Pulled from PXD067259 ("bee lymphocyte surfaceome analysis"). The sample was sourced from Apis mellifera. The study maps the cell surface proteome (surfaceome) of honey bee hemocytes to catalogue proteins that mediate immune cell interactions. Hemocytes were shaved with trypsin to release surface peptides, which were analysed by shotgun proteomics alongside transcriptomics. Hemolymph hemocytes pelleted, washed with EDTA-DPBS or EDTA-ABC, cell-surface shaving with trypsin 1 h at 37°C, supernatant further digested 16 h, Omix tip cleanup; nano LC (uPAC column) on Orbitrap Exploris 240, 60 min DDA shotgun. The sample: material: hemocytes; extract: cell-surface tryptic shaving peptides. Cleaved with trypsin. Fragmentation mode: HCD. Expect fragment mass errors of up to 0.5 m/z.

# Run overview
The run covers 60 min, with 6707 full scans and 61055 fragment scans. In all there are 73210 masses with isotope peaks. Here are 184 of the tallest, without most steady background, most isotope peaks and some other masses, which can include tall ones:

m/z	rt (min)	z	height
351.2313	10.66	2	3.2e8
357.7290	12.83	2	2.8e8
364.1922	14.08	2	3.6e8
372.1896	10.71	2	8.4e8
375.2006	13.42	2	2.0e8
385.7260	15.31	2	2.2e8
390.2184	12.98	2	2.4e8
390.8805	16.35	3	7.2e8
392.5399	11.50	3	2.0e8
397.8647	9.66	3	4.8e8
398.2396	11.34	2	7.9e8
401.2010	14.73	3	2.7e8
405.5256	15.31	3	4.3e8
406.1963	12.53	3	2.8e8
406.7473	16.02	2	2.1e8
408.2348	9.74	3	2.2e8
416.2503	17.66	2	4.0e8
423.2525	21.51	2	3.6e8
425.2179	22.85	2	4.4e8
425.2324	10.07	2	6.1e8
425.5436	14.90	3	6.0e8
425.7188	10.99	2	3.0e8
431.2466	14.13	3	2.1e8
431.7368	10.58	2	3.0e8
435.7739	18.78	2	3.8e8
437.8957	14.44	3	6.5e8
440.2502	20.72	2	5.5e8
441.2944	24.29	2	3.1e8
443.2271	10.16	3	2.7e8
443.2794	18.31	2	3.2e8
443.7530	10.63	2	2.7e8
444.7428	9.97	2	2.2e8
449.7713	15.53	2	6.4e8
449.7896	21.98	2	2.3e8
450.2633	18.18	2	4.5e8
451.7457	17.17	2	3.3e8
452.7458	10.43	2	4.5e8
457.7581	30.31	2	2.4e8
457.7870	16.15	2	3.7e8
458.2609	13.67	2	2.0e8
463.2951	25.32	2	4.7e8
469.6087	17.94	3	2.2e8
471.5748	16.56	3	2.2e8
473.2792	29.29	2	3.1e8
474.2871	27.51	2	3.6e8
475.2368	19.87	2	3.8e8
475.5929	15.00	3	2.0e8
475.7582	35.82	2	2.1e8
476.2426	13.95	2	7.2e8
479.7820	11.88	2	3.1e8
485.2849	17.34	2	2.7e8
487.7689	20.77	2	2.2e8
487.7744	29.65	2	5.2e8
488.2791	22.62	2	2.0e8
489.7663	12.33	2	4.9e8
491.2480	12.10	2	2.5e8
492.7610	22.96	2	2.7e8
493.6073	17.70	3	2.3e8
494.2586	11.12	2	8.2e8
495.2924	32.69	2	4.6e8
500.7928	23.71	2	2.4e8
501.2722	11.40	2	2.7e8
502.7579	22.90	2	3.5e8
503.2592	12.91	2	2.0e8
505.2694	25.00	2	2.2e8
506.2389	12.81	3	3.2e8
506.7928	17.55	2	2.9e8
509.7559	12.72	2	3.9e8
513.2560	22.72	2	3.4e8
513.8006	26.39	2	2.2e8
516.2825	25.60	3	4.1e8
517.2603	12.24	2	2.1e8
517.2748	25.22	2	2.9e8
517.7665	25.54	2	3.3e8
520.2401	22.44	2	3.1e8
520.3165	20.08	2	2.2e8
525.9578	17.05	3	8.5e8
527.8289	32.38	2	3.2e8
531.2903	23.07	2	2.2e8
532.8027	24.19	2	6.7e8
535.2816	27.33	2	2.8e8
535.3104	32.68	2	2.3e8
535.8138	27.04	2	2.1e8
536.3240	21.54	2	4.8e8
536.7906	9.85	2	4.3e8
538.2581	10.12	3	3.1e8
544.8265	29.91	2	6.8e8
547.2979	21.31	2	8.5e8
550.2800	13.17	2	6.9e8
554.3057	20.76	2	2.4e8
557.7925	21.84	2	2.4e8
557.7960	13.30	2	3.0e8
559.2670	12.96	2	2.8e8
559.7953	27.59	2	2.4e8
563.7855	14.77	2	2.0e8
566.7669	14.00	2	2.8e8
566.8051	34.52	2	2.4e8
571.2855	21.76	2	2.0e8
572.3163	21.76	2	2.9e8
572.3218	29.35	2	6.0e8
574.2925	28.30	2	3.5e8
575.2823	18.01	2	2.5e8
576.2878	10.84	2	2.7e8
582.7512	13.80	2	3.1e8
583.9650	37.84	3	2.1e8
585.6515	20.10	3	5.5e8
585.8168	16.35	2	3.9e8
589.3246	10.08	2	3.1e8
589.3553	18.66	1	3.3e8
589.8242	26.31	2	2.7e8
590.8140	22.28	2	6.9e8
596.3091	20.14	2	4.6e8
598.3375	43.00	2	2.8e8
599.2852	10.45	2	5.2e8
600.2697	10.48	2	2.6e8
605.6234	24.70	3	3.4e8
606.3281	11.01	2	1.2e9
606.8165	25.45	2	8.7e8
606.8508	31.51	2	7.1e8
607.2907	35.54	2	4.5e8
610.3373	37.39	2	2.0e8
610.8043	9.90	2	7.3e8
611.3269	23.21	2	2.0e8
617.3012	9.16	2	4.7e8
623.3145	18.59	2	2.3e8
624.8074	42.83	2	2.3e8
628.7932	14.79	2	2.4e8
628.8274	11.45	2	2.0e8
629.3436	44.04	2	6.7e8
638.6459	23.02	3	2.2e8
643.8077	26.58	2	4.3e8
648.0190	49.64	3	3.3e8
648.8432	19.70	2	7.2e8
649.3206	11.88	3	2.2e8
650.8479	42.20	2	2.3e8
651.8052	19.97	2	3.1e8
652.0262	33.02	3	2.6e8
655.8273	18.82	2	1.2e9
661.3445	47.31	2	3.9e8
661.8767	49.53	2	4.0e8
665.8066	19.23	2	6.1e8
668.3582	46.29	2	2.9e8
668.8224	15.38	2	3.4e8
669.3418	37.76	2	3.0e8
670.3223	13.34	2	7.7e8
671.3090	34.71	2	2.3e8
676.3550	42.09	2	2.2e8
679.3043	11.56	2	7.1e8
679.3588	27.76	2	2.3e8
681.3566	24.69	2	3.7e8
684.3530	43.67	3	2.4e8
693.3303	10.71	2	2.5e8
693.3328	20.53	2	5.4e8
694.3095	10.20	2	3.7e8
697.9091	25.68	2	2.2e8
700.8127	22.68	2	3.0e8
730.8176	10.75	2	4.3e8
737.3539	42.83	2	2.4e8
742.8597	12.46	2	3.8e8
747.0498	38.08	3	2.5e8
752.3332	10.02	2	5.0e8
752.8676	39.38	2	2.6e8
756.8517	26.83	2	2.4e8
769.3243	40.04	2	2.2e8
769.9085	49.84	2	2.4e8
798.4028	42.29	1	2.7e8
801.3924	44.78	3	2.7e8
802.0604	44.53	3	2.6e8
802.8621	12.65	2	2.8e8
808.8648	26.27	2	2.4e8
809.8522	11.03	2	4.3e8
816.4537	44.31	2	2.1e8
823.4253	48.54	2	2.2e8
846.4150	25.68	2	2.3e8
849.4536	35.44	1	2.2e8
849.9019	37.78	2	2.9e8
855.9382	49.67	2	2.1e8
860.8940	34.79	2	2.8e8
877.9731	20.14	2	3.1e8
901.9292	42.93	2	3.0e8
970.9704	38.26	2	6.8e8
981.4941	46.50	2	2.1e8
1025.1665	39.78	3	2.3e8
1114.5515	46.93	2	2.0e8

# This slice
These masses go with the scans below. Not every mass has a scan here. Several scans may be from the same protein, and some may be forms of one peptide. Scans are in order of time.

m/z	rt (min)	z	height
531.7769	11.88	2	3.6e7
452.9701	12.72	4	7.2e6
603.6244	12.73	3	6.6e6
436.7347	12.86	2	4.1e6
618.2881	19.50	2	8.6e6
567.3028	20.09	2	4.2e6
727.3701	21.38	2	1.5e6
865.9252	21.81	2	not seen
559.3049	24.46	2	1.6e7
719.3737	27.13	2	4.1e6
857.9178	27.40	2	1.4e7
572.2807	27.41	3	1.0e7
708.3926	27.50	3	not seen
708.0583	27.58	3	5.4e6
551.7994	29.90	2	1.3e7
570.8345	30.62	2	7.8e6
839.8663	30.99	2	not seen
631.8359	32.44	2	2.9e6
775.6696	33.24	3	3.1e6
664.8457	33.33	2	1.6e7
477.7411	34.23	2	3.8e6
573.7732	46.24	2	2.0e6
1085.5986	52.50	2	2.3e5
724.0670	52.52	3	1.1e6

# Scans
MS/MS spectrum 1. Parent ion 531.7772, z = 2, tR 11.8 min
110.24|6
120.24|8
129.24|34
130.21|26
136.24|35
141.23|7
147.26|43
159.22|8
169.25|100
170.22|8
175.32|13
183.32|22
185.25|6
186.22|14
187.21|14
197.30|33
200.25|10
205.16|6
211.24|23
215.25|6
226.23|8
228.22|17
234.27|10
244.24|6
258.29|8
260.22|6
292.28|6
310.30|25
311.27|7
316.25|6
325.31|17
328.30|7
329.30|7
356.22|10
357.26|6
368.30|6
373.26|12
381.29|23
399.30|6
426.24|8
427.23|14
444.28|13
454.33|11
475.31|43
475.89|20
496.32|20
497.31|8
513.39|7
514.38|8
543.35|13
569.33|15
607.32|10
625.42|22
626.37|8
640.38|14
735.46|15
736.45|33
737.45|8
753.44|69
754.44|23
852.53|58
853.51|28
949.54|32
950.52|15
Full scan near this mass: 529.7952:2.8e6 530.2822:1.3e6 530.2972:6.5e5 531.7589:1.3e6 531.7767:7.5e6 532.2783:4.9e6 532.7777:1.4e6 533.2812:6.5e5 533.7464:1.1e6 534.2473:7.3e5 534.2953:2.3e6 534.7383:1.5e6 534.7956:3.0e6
Ions assigned:
ion	m/z
y1	147.26
y3	381.29
y4	496.32
y5	625.42
y6	753.44
y7	852.53
y8	949.54
y8 2+	475.31
b2	211.24
y1-H2O	129.24
y5-H2O	607.32
a2	183.32
y2 or b3	310.30
b7-H2O or y6-H2O	735.46
b7-NH3 or y6-NH3	736.45
imm Y	136.24
y4 iso1	497.31
y5 iso1	626.37
y6 iso1	754.44
y7 iso1	853.51
y8 iso1	950.52
Sequence: IPVQEDAYK (prob. 0.99)

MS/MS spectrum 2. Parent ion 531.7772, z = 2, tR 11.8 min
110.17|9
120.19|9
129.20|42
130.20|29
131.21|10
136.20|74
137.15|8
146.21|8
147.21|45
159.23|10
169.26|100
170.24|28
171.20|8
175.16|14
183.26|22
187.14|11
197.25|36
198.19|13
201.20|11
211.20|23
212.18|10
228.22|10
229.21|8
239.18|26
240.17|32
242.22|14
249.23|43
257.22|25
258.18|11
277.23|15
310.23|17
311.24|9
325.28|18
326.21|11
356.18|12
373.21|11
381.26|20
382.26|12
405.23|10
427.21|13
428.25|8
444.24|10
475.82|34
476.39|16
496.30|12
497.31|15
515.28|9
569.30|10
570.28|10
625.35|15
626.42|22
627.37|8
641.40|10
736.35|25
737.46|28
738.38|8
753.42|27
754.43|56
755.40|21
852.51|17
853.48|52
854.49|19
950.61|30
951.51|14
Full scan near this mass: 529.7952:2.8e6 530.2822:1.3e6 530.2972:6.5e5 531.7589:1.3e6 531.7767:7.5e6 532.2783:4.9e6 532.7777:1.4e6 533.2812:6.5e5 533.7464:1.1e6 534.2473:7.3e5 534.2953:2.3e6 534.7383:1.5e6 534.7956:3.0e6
The same precursor as scan 1 and at about the same time. The peaks in common include that scan's b2, y1, y3, y4, y5 and y7.
Ions assigned:
ion	m/z
y1	147.21
y3	381.26
y4	496.30
y5	625.35
y7	852.51
b2	211.20
y1-H2O	129.20
a2	183.26
y2 or b3	310.23
y6-NH3 or b7-NH3	736.35
y6 or b7	753.42
imm Y	136.20
Sequence: IPVQEDAYK (prob. 0.99)

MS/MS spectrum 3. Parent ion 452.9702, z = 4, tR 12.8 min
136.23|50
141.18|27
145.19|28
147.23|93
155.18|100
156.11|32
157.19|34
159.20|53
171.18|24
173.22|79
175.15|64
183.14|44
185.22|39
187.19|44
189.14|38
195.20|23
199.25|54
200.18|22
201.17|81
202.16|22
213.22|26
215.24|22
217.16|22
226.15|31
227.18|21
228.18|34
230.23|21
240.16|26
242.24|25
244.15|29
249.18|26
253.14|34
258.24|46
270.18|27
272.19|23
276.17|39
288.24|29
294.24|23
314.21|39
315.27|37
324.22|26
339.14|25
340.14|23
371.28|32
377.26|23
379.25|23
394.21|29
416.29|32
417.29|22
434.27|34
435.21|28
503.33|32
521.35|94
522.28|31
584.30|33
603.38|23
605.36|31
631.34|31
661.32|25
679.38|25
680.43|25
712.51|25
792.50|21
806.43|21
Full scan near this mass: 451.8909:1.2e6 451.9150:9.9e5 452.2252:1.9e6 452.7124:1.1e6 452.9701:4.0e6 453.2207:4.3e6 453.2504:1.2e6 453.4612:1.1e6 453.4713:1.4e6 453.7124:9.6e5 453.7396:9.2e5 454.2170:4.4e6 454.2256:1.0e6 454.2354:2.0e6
Ions assigned:
ion	m/z
y1	147.23
y2	276.17
y3	377.26
y4	434.27
y5	521.35
y8	806.43
y12 2+	661.32
b2	201.17
y6-NH3	603.38
b2-H2O	183.14
b3-H2O	314.21
b13-H2O 2+	679.38
a2	173.22
y5 iso1	522.28
Sequence: EAMGVLQHHDAVSGTEK (prob. 0.99)

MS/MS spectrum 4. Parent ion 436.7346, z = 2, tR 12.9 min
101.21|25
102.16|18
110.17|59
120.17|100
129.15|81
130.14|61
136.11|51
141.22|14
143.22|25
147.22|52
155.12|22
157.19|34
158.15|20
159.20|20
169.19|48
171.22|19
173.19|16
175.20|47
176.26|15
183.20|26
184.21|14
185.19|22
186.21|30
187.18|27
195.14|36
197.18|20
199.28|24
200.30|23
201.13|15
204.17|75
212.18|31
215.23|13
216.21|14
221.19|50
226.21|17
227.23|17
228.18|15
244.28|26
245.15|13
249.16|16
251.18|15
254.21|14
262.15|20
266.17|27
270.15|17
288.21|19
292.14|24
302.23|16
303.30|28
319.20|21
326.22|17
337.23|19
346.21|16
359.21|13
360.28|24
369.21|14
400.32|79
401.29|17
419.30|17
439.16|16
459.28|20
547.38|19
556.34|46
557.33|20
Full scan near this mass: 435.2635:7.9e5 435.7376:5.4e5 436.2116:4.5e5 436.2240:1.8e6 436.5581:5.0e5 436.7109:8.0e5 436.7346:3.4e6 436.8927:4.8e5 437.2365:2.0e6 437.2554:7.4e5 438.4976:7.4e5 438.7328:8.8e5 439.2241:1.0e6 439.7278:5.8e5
Ions assigned:
ion	m/z
y1	147.22
y2	204.17
y3	303.30
y4	400.32
y5	547.38
b2	212.18
b3	326.22
y1-H2O	129.15
y2-H2O	186.21
b2-NH3	195.14
imm F	120.17
y4 iso1	401.29
Sequence: NPNFPVGK (prob. 0.99)

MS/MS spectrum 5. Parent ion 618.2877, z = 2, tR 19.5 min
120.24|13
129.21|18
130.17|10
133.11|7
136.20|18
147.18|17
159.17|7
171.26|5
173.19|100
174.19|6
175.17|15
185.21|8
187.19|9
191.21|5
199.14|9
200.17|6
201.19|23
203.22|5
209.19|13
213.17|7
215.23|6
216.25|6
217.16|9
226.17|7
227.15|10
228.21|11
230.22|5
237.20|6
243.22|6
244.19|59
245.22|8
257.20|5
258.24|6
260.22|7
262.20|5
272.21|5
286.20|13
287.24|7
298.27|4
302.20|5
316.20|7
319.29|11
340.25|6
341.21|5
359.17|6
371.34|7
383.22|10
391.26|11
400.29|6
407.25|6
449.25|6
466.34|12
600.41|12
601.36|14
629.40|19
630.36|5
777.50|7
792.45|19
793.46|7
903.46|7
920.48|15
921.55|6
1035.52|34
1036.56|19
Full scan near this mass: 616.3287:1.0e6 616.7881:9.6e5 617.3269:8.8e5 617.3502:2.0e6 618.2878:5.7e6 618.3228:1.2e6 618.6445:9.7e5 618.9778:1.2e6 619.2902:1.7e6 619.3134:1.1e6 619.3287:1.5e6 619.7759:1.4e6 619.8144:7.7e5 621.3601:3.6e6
Ions assigned:
ion	m/z
y1	175.17
y2	262.20
y3	319.29
y4	466.34
y5	629.40
y6	792.45
y7	920.48
y8	1035.52
b2	201.19
b3	316.20
y2-H2O	244.19
y3-NH3	302.20
y4-NH3	449.25
y7-NH3	903.46
b3-H2O	298.27
a2	173.19
imm F	120.24
imm Y	136.20
y5 iso1	630.36
y6 iso1	793.46
y7 iso1	921.55
y8 iso1	1036.56
Sequence: TVDQYYFGSR (prob. 0.99)

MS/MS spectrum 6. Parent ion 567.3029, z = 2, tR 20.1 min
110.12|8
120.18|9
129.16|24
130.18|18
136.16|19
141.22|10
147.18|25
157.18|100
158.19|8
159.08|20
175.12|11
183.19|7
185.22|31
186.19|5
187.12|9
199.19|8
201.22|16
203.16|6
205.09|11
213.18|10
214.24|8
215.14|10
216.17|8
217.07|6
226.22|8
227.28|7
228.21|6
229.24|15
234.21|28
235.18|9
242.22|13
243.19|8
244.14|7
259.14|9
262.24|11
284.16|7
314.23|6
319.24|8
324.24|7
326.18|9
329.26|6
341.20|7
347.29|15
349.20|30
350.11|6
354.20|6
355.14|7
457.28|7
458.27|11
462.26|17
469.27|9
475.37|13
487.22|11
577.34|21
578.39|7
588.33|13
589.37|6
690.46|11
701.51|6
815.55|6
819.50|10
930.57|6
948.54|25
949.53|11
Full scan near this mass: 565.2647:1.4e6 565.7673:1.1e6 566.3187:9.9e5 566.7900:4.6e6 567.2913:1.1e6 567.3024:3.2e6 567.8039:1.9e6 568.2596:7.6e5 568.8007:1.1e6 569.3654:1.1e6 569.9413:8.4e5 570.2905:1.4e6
Ions assigned:
ion	m/z
y1	147.18
y2	234.21
y3	347.29
y4	475.37
y5	588.33
y6	701.51
y7	815.55
b2	205.09
b3	319.24
y1-H2O	129.16
y3-H2O	329.26
y4-H2O	457.28
y4-NH3	458.27
b2-H2O	187.12
a1	120.18
y5 iso1	589.37
Sequence: M(ox)GNNLLQISK (prob. 0.99)

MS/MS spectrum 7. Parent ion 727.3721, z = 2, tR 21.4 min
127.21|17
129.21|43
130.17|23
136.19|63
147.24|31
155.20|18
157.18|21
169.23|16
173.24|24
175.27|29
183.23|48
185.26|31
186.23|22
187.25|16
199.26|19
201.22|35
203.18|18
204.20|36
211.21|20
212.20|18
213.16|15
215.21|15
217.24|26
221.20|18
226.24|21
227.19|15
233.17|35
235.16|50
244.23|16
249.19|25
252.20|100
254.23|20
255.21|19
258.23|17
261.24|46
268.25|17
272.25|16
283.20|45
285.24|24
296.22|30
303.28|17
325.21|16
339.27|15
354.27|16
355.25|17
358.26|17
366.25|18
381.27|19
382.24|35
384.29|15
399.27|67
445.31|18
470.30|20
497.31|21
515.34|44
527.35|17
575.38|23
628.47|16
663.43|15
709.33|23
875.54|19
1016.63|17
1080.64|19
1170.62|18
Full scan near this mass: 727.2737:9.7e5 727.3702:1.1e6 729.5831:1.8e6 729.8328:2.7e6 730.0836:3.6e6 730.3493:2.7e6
Ions assigned:
ion	m/z
y1	147.24
y2	204.20
y3	303.28
y6	575.38
y11	1080.64
b2	261.24
y1-H2O	129.21
y3-H2O	285.24
a2	233.17
Sequence: YPIGSTM(ox)IGSQVGK (prob. 0.90)

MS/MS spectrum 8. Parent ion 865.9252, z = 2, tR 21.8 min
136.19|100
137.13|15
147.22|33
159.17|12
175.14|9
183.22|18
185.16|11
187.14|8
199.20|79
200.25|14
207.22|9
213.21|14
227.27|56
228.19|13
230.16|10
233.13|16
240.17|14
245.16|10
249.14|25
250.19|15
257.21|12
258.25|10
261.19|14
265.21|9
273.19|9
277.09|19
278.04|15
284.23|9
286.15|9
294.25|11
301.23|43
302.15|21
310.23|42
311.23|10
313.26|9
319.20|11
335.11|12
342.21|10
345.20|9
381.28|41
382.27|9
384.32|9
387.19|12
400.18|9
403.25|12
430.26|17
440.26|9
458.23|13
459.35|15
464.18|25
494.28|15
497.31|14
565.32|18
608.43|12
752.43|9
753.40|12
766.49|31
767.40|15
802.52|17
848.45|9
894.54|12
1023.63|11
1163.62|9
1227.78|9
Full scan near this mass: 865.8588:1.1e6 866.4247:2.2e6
Ions assigned:
ion	m/z
y1	147.22
y2	310.23
y3	381.28
y4	494.28
y5	608.43
y7	766.49
y8	894.54
y9	1023.63
b2	227.27
a2	199.20
imm Y	136.19
y3 iso1	382.27
y7 iso1	767.40
Sequence: ILYNGM(ox)EQGTNIAYK (prob. 0.99)

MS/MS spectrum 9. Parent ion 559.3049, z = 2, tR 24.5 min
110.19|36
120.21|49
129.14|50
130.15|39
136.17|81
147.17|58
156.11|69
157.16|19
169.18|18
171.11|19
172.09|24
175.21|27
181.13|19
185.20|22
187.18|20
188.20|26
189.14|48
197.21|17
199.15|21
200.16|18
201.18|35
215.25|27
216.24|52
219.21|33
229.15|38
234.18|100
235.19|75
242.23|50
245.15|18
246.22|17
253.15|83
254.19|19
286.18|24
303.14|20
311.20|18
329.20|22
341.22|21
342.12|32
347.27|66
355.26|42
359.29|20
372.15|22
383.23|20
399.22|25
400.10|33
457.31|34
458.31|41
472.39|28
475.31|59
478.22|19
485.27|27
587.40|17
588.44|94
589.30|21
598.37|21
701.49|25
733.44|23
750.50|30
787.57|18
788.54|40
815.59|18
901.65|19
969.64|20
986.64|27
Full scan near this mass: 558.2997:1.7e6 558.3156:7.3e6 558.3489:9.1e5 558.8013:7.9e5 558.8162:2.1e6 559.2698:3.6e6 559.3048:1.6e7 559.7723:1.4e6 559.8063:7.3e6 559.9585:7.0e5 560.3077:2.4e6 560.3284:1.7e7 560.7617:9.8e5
Relative to scan 6, this peptide measures about 16.00 Da lighter. The peaks in common include that scan's y1, y2, y3, y4, y5, y6 and y7. Moved by the same mass: that scan's b2 to 189.14, b3 to 303.14.
Ions assigned:
ion	m/z
y1	147.17
y2	234.18
y3	347.27
y4	475.31
y5	588.44
y6	701.49
y7	815.59
y9	986.64
b2	189.14
b3	303.14
y1-H2O	129.14
b2-H2O	171.11
b3-NH3	286.18
b4-H2O	399.22
y5 iso1	589.30
Sequence: MGNNLLQISK (prob. 0.99)

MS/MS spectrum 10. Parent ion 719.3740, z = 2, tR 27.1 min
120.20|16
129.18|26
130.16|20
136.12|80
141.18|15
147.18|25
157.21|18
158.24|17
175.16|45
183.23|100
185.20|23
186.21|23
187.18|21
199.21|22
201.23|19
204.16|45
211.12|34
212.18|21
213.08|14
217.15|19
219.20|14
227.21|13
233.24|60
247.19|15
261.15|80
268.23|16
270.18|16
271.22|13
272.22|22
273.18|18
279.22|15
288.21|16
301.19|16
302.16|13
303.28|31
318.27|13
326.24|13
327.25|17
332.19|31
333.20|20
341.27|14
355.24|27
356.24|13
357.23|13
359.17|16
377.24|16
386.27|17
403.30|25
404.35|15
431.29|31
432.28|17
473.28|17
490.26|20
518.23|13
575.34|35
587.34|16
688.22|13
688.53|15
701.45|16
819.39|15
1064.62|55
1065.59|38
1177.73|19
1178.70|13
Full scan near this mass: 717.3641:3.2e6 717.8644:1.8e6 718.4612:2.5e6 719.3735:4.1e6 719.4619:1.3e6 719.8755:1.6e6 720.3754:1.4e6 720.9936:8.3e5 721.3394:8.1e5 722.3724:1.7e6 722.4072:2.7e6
Relative to scan 7, the neutral mass is about 16.00 Da lighter. The peaks in common include that scan's b2, y1, y2, y3 and y6. Moved by the same mass: that scan's y11 to 1064.62.
Ions assigned:
ion	m/z
y1	147.18
y2	204.16
y3	303.28
y6	575.34
y7	688.53
y8	819.39
y11	1064.62
y12	1177.73
b2	261.15
y1-H2O	129.18
y2-H2O	186.21
a2	233.24
a4	403.30
a5	490.26
y4 or b4	431.29
b5 or y5	518.23
y11 iso1	1065.59
y12 iso1	1178.70
Sequence: YPIGSTMIGSQVGK (prob. 0.99)

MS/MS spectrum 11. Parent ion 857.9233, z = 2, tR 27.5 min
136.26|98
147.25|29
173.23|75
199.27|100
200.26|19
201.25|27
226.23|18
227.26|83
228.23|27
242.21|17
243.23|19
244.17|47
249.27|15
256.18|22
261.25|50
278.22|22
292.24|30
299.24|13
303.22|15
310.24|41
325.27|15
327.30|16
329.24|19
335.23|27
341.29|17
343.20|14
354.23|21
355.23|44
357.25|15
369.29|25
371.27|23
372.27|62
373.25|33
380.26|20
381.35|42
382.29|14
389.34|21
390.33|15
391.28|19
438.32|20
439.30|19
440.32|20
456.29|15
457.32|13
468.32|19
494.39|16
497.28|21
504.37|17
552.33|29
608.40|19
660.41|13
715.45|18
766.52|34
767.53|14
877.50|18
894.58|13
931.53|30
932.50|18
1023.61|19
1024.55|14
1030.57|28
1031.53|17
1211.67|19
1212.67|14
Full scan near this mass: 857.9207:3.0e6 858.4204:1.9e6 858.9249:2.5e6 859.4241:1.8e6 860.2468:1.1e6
Relative to scan 8, this peptide measures about 16.00 Da lighter. Shared peaks include scan 8's y1, y2, y3, y4, y5, y7, y8 and y9.
Ions assigned:
ion	m/z
y1	147.25
y2	310.24
y3	381.35
y4	494.39
y5	608.40
y7	766.52
y8	894.58
y9	1023.61
y11	1211.67
b2	227.26
b3	390.33
b4	504.37
y2-H2O	292.24
y8-NH3	877.50
b3-H2O	372.27
b8-H2O	931.53
a2	199.27
imm Y	136.26
y3 iso1	382.29
y7 iso1	767.53
y9 iso1	1024.55
y11 iso1	1212.67
Sequence: ILYNGMEQGTNIAYK (prob. 0.99)

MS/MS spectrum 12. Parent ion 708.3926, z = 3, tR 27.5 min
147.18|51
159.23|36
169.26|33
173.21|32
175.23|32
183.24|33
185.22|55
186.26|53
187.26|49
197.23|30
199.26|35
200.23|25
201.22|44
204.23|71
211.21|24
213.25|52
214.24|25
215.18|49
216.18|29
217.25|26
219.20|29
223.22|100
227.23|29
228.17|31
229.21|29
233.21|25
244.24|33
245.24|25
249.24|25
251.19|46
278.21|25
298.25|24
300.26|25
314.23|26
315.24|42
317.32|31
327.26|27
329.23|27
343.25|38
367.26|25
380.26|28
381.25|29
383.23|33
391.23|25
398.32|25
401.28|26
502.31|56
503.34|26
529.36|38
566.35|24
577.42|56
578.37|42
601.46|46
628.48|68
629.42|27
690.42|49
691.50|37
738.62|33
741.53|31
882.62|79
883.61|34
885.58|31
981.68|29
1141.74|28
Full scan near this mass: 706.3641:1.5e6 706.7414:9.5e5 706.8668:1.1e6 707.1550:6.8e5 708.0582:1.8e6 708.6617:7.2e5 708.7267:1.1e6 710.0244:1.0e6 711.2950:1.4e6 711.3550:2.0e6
Ions assigned:
ion	m/z
y1	147.18
y2	204.23
y3	317.32
y3 2+	159.23
y4 2+	223.22
y5	502.31
y6	601.46
y7	738.62
y9	882.62
y10	981.68
b3	315.24
b5	529.36
b6	628.48
b7	741.53
b9	885.58
b13	1141.74
y3-NH3	300.26
b3-NH3	298.25
b4-H2O	398.32
b6 iso1	629.42
y9 iso1	883.61
Sequence: KGETLVISGAGGAVGSHVGQIGK picked at isotope +1 (prob. 0.99)

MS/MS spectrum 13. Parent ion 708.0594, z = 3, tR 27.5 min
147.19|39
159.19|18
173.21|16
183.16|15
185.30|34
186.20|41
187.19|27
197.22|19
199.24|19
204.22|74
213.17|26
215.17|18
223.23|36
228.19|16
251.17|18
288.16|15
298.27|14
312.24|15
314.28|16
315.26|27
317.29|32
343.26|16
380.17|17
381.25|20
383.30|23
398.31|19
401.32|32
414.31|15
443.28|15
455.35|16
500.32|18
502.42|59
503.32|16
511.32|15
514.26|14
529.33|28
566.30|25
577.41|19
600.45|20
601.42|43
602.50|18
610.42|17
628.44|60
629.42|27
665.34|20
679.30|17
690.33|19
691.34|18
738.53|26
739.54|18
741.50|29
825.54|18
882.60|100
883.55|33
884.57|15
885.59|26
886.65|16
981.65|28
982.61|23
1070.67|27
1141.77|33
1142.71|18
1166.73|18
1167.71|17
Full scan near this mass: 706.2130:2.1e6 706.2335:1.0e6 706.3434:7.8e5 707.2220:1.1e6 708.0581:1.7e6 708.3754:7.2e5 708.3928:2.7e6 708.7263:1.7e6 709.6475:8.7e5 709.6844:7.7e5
Ions assigned:
ion	m/z
y1	147.19
y2	204.22
y3	317.29
y3 2+	159.19
y4 2+	223.23
y5	502.42
y6	601.42
y7	738.53
y8	825.54
y9	882.60
y10	981.65
y13	1166.73
b2	186.20
b3	315.26
b5	529.33
b6	628.44
b7	741.50
b9	885.59
b9 2+	443.28
b12	1070.67
b13	1141.77
b3-NH3	298.27
b4-H2O	398.31
b5-H2O	511.32
a6	600.45
b6-H2O or y14-H2O 2+	610.42
y5 iso1	503.32
y6 iso1	602.50
b6 iso1	629.42
y9 iso1	883.55
b9 iso1	886.65
b13 iso1	1142.71
y13 iso1	1167.71
Sequence: KGETLVISGAGGAVGSHVGQIGK (prob. 0.99)

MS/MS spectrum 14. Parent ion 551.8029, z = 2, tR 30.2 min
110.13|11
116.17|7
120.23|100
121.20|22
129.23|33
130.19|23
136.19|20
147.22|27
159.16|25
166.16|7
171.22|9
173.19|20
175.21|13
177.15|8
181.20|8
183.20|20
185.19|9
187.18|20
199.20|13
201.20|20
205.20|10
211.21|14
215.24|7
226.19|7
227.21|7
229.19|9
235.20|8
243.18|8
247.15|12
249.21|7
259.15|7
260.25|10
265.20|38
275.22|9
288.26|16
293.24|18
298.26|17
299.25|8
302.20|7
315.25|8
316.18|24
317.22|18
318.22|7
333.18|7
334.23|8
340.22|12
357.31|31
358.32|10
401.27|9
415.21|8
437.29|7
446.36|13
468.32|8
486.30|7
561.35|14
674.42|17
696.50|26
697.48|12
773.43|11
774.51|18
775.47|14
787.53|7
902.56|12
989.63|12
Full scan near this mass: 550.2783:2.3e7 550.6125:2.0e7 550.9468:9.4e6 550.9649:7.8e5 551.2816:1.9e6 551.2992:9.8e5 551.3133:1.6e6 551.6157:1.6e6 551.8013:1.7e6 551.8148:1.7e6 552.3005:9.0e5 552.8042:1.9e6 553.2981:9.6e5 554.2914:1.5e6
Ions assigned:
ion	m/z
y1	147.22
y2	260.25
y3	317.22
y4	446.36
y5	561.35
y6	674.42
y7	787.53
y8	902.56
y9	989.63
b2	201.20
b3	316.18
y1-H2O	129.23
y2-NH3	243.18
y9-H2O 2+	486.30
b2-H2O	183.20
b3-H2O	298.26
a2	173.19
a3	288.26
a4	401.27
Sequence: LSDLLDEGLK (prob. 0.99)

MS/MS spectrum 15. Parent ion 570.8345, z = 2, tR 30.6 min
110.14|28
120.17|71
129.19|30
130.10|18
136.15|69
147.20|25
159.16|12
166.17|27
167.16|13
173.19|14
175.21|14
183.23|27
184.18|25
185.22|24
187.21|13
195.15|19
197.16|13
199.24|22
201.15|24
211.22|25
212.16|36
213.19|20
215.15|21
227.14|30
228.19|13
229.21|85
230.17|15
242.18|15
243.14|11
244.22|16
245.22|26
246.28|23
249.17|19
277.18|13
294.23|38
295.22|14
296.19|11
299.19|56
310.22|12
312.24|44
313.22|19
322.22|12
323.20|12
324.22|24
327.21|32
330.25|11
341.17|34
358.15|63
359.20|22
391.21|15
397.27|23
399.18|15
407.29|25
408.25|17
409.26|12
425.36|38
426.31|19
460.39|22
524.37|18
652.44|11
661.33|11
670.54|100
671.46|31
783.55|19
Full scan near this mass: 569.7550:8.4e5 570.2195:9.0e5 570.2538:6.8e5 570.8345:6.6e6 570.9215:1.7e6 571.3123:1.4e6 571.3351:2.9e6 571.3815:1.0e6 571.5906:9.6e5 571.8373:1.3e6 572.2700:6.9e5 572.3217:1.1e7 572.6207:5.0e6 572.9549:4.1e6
Ions assigned:
ion	m/z
y1	147.20
y4	460.39
y6	670.54
y7	783.55
b2	229.21
b3	358.15
y1-H2O	129.19
b2-H2O	211.22
b2-NH3	212.16
a2	201.15
a3	330.25
b3-NH3 or y3-H2O	341.17
y6 iso1	671.46
Sequence: NNEIPLTIVK (prob. 0.99)

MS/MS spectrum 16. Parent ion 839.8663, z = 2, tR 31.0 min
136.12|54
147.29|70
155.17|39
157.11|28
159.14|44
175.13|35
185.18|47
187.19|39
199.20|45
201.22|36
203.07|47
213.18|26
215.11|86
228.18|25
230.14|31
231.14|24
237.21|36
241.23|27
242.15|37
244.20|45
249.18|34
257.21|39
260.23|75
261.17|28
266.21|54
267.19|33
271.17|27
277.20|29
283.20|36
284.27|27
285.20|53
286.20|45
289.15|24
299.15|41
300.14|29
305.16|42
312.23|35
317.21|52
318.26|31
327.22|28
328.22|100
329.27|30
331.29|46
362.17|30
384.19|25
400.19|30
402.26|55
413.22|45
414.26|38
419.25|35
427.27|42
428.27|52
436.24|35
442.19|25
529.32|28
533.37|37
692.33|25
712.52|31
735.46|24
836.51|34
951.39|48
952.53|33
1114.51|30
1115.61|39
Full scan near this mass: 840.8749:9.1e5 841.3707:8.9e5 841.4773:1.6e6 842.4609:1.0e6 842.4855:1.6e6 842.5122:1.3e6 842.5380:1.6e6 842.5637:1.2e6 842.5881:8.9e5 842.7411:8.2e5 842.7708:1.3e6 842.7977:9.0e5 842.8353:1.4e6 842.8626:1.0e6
Ions assigned:
ion	m/z
y1	147.29
y3	331.29
y4	402.26
y5	533.37
y7	735.46
y8	836.51
y9	951.39
y10	1114.51
b2	203.07
b4	317.21
y4-H2O	384.19
b2-H2O	185.18
b4-H2O	299.15
a2	175.13
a4	289.15
b3-H2O or y2-H2O	242.15
y2 or b3	260.23
imm Y	136.12
y9 iso1	952.53
Sequence: SDGGFTYDTSDMAALK (prob. 0.99)

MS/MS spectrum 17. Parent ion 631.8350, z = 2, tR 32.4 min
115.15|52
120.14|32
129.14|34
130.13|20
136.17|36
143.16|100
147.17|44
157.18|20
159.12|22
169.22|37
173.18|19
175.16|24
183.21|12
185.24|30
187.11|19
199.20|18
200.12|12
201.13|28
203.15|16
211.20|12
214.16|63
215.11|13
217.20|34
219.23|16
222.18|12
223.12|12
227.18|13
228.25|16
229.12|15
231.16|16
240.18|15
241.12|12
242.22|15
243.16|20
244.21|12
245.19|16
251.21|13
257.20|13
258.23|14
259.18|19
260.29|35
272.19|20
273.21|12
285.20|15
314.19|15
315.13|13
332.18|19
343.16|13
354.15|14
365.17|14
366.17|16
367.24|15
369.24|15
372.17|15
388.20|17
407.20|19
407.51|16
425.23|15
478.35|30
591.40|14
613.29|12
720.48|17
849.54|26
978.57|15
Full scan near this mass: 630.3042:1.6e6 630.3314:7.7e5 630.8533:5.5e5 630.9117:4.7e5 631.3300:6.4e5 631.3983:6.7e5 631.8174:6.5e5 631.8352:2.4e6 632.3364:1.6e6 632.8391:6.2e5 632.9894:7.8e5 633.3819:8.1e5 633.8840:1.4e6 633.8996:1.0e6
Ions assigned:
ion	m/z
y1	147.17
y2	260.29
y3	407.20
y4	478.35
y5	591.40
y6	720.48
y7	849.54
y8	978.57
b2	143.16
b3	214.16
b4	285.20
y1-H2O	129.14
y2-H2O	242.22
a2	115.15
a4	257.20
imm F	120.14
Sequence: AAAAEEEIAFLK (prob. 0.99)

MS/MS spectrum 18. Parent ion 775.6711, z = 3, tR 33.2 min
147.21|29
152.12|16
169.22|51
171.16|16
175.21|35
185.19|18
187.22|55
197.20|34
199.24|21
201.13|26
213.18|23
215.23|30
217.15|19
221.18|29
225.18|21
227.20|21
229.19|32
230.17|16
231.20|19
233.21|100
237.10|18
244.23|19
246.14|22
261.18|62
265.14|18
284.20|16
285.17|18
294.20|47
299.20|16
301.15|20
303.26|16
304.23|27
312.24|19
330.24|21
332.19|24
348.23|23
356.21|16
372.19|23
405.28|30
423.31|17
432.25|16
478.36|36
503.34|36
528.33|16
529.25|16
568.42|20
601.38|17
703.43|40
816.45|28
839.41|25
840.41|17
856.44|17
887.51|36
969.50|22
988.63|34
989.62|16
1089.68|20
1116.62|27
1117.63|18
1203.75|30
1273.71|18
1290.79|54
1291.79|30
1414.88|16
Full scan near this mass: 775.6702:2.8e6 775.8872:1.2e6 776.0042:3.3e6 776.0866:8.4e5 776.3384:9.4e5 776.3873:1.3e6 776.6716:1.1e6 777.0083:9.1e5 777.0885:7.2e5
Ions assigned:
ion	m/z
y1	147.21
y2	294.20
y3	423.31
y7	839.41
b2	215.23
b2-H2O	197.20
a2	187.22
y7 iso1	840.41
Sequence: LTQSFHYYEGMEGNNMEFK (prob. 0.55) or something unlisted (prob. 0.45)

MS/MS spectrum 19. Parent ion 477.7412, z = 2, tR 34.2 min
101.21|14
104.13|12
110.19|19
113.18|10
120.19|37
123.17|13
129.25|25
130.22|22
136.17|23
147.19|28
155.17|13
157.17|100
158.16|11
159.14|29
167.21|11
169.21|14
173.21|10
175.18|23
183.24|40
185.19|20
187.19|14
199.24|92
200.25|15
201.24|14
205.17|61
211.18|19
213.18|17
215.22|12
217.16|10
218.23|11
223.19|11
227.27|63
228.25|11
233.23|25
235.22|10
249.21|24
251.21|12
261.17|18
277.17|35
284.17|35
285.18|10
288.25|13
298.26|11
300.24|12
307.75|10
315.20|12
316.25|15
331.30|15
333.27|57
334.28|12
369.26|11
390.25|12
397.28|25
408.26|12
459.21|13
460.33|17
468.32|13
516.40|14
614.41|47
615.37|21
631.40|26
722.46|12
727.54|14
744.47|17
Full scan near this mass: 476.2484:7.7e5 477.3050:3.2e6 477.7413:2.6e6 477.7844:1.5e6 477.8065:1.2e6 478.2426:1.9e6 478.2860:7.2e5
Ions assigned: -
Sequence: none found

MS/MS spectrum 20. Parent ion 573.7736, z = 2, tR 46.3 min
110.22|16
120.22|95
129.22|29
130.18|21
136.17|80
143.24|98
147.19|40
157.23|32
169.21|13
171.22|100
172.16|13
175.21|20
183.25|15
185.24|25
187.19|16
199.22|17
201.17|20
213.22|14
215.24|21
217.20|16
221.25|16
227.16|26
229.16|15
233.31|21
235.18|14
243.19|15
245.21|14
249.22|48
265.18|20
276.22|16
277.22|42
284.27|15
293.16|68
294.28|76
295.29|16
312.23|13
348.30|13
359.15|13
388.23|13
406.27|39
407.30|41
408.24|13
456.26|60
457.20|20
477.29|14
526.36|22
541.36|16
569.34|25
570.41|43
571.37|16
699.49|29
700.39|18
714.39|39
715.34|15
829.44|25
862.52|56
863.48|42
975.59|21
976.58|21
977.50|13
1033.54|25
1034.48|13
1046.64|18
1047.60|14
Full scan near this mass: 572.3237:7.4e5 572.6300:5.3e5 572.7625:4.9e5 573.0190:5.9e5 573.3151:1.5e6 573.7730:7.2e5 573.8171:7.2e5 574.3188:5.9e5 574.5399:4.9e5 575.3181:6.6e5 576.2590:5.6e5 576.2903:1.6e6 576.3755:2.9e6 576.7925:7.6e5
Ions assigned:
ion	m/z
y1	175.21
y4	526.36
y6	714.39
y7	829.44
y8	976.58
y9	1033.54
b2	171.22
y1-H2O	157.23
a2	143.24
imm F	120.22
y6 iso1	715.34
y8 iso1	977.50
y9 iso1	1034.48
Sequence: LGFDGMFFGR (prob. 0.99)

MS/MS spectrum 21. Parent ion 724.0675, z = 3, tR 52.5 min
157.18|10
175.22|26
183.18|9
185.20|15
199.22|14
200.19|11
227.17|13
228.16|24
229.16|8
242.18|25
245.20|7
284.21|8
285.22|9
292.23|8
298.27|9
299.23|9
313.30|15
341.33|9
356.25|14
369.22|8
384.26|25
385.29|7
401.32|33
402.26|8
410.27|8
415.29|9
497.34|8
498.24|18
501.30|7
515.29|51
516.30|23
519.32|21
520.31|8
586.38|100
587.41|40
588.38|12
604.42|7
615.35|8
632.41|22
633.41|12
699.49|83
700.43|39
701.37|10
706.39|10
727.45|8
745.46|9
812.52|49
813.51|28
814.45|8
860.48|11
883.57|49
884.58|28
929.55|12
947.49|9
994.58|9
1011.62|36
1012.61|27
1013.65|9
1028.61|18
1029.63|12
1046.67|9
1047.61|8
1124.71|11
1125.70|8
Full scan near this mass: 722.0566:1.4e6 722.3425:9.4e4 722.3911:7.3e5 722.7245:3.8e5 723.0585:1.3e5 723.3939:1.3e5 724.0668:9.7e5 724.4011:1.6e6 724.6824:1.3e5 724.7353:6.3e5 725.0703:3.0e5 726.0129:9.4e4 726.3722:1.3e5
Ions assigned:
ion	m/z
y1	175.22
y3	401.32
y4	515.29
y5	586.38
y6	699.49
y7	812.52
y8	883.57
y9	1011.62
y10	1124.71
b3	228.16
b4	356.25
b5	519.32
b6	632.41
b7	745.46
b8	860.48
b9	947.49
b10	1046.67
y1-H2O	157.18
y3-NH3	384.26
y4-H2O	497.34
y4-NH3	498.24
y9-NH3	994.58
b5-H2O	501.30
b6-NH3	615.35
b9-H2O	929.55
b10-H2O	1028.61
a6	604.42
b7-H2O or b14-H2O 2+	727.45
y3-NH3 iso1	385.29
y3 iso1	402.26
y4 iso1	516.30
b5 iso1	520.31
y5 iso1	587.41
b6 iso1	633.41
y6 iso1	700.43
y7 iso1	813.51
y8 iso1	884.58
y9 iso1	1012.61
b10-H2O iso1	1029.63
b10 iso1	1047.61
y10 iso1	1125.70
Sequence: AGVQYILDSVIQALLANPER (prob. 0.99)

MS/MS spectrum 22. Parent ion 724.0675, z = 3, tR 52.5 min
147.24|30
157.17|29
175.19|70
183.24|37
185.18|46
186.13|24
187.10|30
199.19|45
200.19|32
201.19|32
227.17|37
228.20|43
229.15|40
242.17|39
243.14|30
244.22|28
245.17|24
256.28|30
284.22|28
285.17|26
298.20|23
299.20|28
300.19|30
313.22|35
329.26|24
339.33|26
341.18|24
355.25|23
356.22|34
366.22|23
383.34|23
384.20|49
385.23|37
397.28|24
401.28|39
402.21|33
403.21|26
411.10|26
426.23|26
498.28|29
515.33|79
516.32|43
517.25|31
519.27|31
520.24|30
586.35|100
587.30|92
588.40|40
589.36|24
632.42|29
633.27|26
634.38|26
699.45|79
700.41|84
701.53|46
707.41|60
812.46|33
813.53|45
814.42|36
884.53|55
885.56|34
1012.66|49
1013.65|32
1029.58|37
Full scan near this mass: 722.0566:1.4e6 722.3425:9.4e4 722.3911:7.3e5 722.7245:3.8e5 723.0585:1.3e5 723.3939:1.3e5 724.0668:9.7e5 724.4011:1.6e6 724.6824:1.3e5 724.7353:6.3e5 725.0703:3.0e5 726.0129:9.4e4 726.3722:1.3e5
The same precursor as scan 21 and at about the same time. Shared peaks include scan 21's b5, b6, y1, y3, y4, y5, y6 and y7.
Ions assigned:
ion	m/z
y1	175.19
y3	401.28
y4	515.33
y5	586.35
y6	699.45
y7	812.46
b3	228.20
b4	356.22
b5	519.27
b6	632.42
y1-H2O	157.17
y3-H2O	383.34
y4-NH3	498.28
Sequence: AGVQYILDSVIQALLANPER (prob. 0.99)

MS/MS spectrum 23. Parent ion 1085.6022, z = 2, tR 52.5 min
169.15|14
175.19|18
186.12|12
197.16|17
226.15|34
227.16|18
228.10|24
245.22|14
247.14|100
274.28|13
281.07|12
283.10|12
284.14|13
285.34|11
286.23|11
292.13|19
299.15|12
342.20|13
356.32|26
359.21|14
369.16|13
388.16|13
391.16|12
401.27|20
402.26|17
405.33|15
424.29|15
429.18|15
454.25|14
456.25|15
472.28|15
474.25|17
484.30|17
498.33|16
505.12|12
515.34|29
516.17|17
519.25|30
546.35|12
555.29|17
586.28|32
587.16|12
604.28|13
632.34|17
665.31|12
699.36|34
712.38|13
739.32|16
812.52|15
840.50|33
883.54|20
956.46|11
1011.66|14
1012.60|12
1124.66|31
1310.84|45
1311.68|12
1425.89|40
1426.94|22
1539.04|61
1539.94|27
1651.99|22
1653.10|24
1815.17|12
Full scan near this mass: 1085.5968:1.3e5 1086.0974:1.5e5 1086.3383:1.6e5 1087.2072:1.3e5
The same neutral mass as scan 21, in a different charge state and at about the same time. The peaks in common include that scan's y3, y4, y5, y6, y7, y8, y9 and y10.
Ions assigned:
ion	m/z
y1	175.19
y3	401.27
y4	515.34
y5	586.28
y6	699.36
y7	812.52
y8	883.54
y9	1011.66
y10	1124.66
y12	1310.84
y13	1425.89
y14	1539.04
y15	1651.99
y16	1815.17
b3	228.10
b4	356.32
b5	519.25
b6	632.34
y2-H2O	286.23
y4-NH3	498.33
a6	604.28
y5 iso1	587.16
y12 iso1	1311.68
y13 iso1	1426.94
y14 iso1	1539.94
y15 iso1	1653.10
Sequence: AGVQYILDSVIQALLANPER (prob. 0.99)

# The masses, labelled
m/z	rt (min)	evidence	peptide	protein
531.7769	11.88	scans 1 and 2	IPVQEDAYK	Alpha-mannosidase (A0A7M7MKD5)
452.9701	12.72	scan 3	EAMGVLQHHDAVSGTEK	Alpha-mannosidase (A0A7M7MKD5)
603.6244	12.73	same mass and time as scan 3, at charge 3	EAMGVLQHHDAVSGTEK	Alpha-mannosidase (A0A7M7MKD5)
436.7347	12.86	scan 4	NPNFPVGK	Prostaglandin reductase 1 (A0A7M7TF77)
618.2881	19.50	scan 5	TVDQYYFGSR	Alpha-mannosidase (A0A7M7MKD5)
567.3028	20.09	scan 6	M(ox)GNNLLQISK	Alpha-mannosidase (A0A7M7MKD5)
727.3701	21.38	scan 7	YPIGSTM(ox)IGSQVGK	Prostaglandin reductase 1 (A0A7M7TF77)
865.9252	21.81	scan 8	ILYNGM(ox)EQGTNIAYK	Alpha-mannosidase (A0A7M7MKD5)
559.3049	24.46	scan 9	MGNNLLQISK	Alpha-mannosidase (A0A7M7MKD5)
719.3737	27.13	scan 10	YPIGSTMIGSQVGK	Prostaglandin reductase 1 (A0A7M7TF77)
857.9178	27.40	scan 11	ILYNGMEQGTNIAYK	Alpha-mannosidase (A0A7M7MKD5)
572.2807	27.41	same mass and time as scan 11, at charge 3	ILYNGMEQGTNIAYK	Alpha-mannosidase (A0A7M7MKD5)
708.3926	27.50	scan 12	KGETLVISGAGGAVGSHVGQIGK picked at isotope +1	Prostaglandin reductase 1 (A0A7M7TF77)
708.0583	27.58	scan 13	KGETLVISGAGGAVGSHVGQIGK	Prostaglandin reductase 1 (A0A7M7TF77)
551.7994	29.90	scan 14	LSDLLDEGLK	Probable arginine--tRNA ligase, cytoplasmic (A0A7M7R9W5)
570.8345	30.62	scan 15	NNEIPLTIVK	Probable arginine--tRNA ligase, cytoplasmic (A0A7M7R9W5)
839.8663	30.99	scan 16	SDGGFTYDTSDMAALK	Probable arginine--tRNA ligase, cytoplasmic (A0A7M7R9W5)
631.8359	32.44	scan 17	AAAAEEEIAFLK	Probable arginine--tRNA ligase, cytoplasmic (A0A7M7R9W5)
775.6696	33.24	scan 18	LTQSFHYYEGMEGNNMEFK (uncertain)	Alpha-mannosidase (A0A7M7MKD5), if the peptide is right
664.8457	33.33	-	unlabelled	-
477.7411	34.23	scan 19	unlabelled	-
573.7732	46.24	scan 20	LGFDGMFFGR	Alpha-mannosidase (A0A7M7MKD5)
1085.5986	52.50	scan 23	AGVQYILDSVIQALLANPER	Alpha-mannosidase (A0A7M7MKD5)
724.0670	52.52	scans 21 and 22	AGVQYILDSVIQALLANPER	Alpha-mannosidase (A0A7M7MKD5)

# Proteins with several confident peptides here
- Scans 1, 2, 3, 5, 6, 8, 9, 11, 20, 21, 22 and 23: 7 peptides of Alpha-mannosidase (LOC552249, A0A7M7MKD5). These scans cover residues 59-68, 74-93, 190-199, 380-389, 409-425, 435-449 and 504-512 of its 999 residues. Scan 18 may belong here too.
- Scans 4, 7, 10, 12 and 13: 3 peptides of Prostaglandin reductase 1 (411378, A0A7M7TF77). These scans cover residues 57-70, 76-83 and 148-170 of its 337 residues.
- Scans 14, 15, 16 and 17: 4 peptides of Probable arginine--tRNA ligase, cytoplasmic (LOC550903, A0A7M7R9W5). These scans cover residues 13-24, 384-409 and 477-486 of its 674 residues.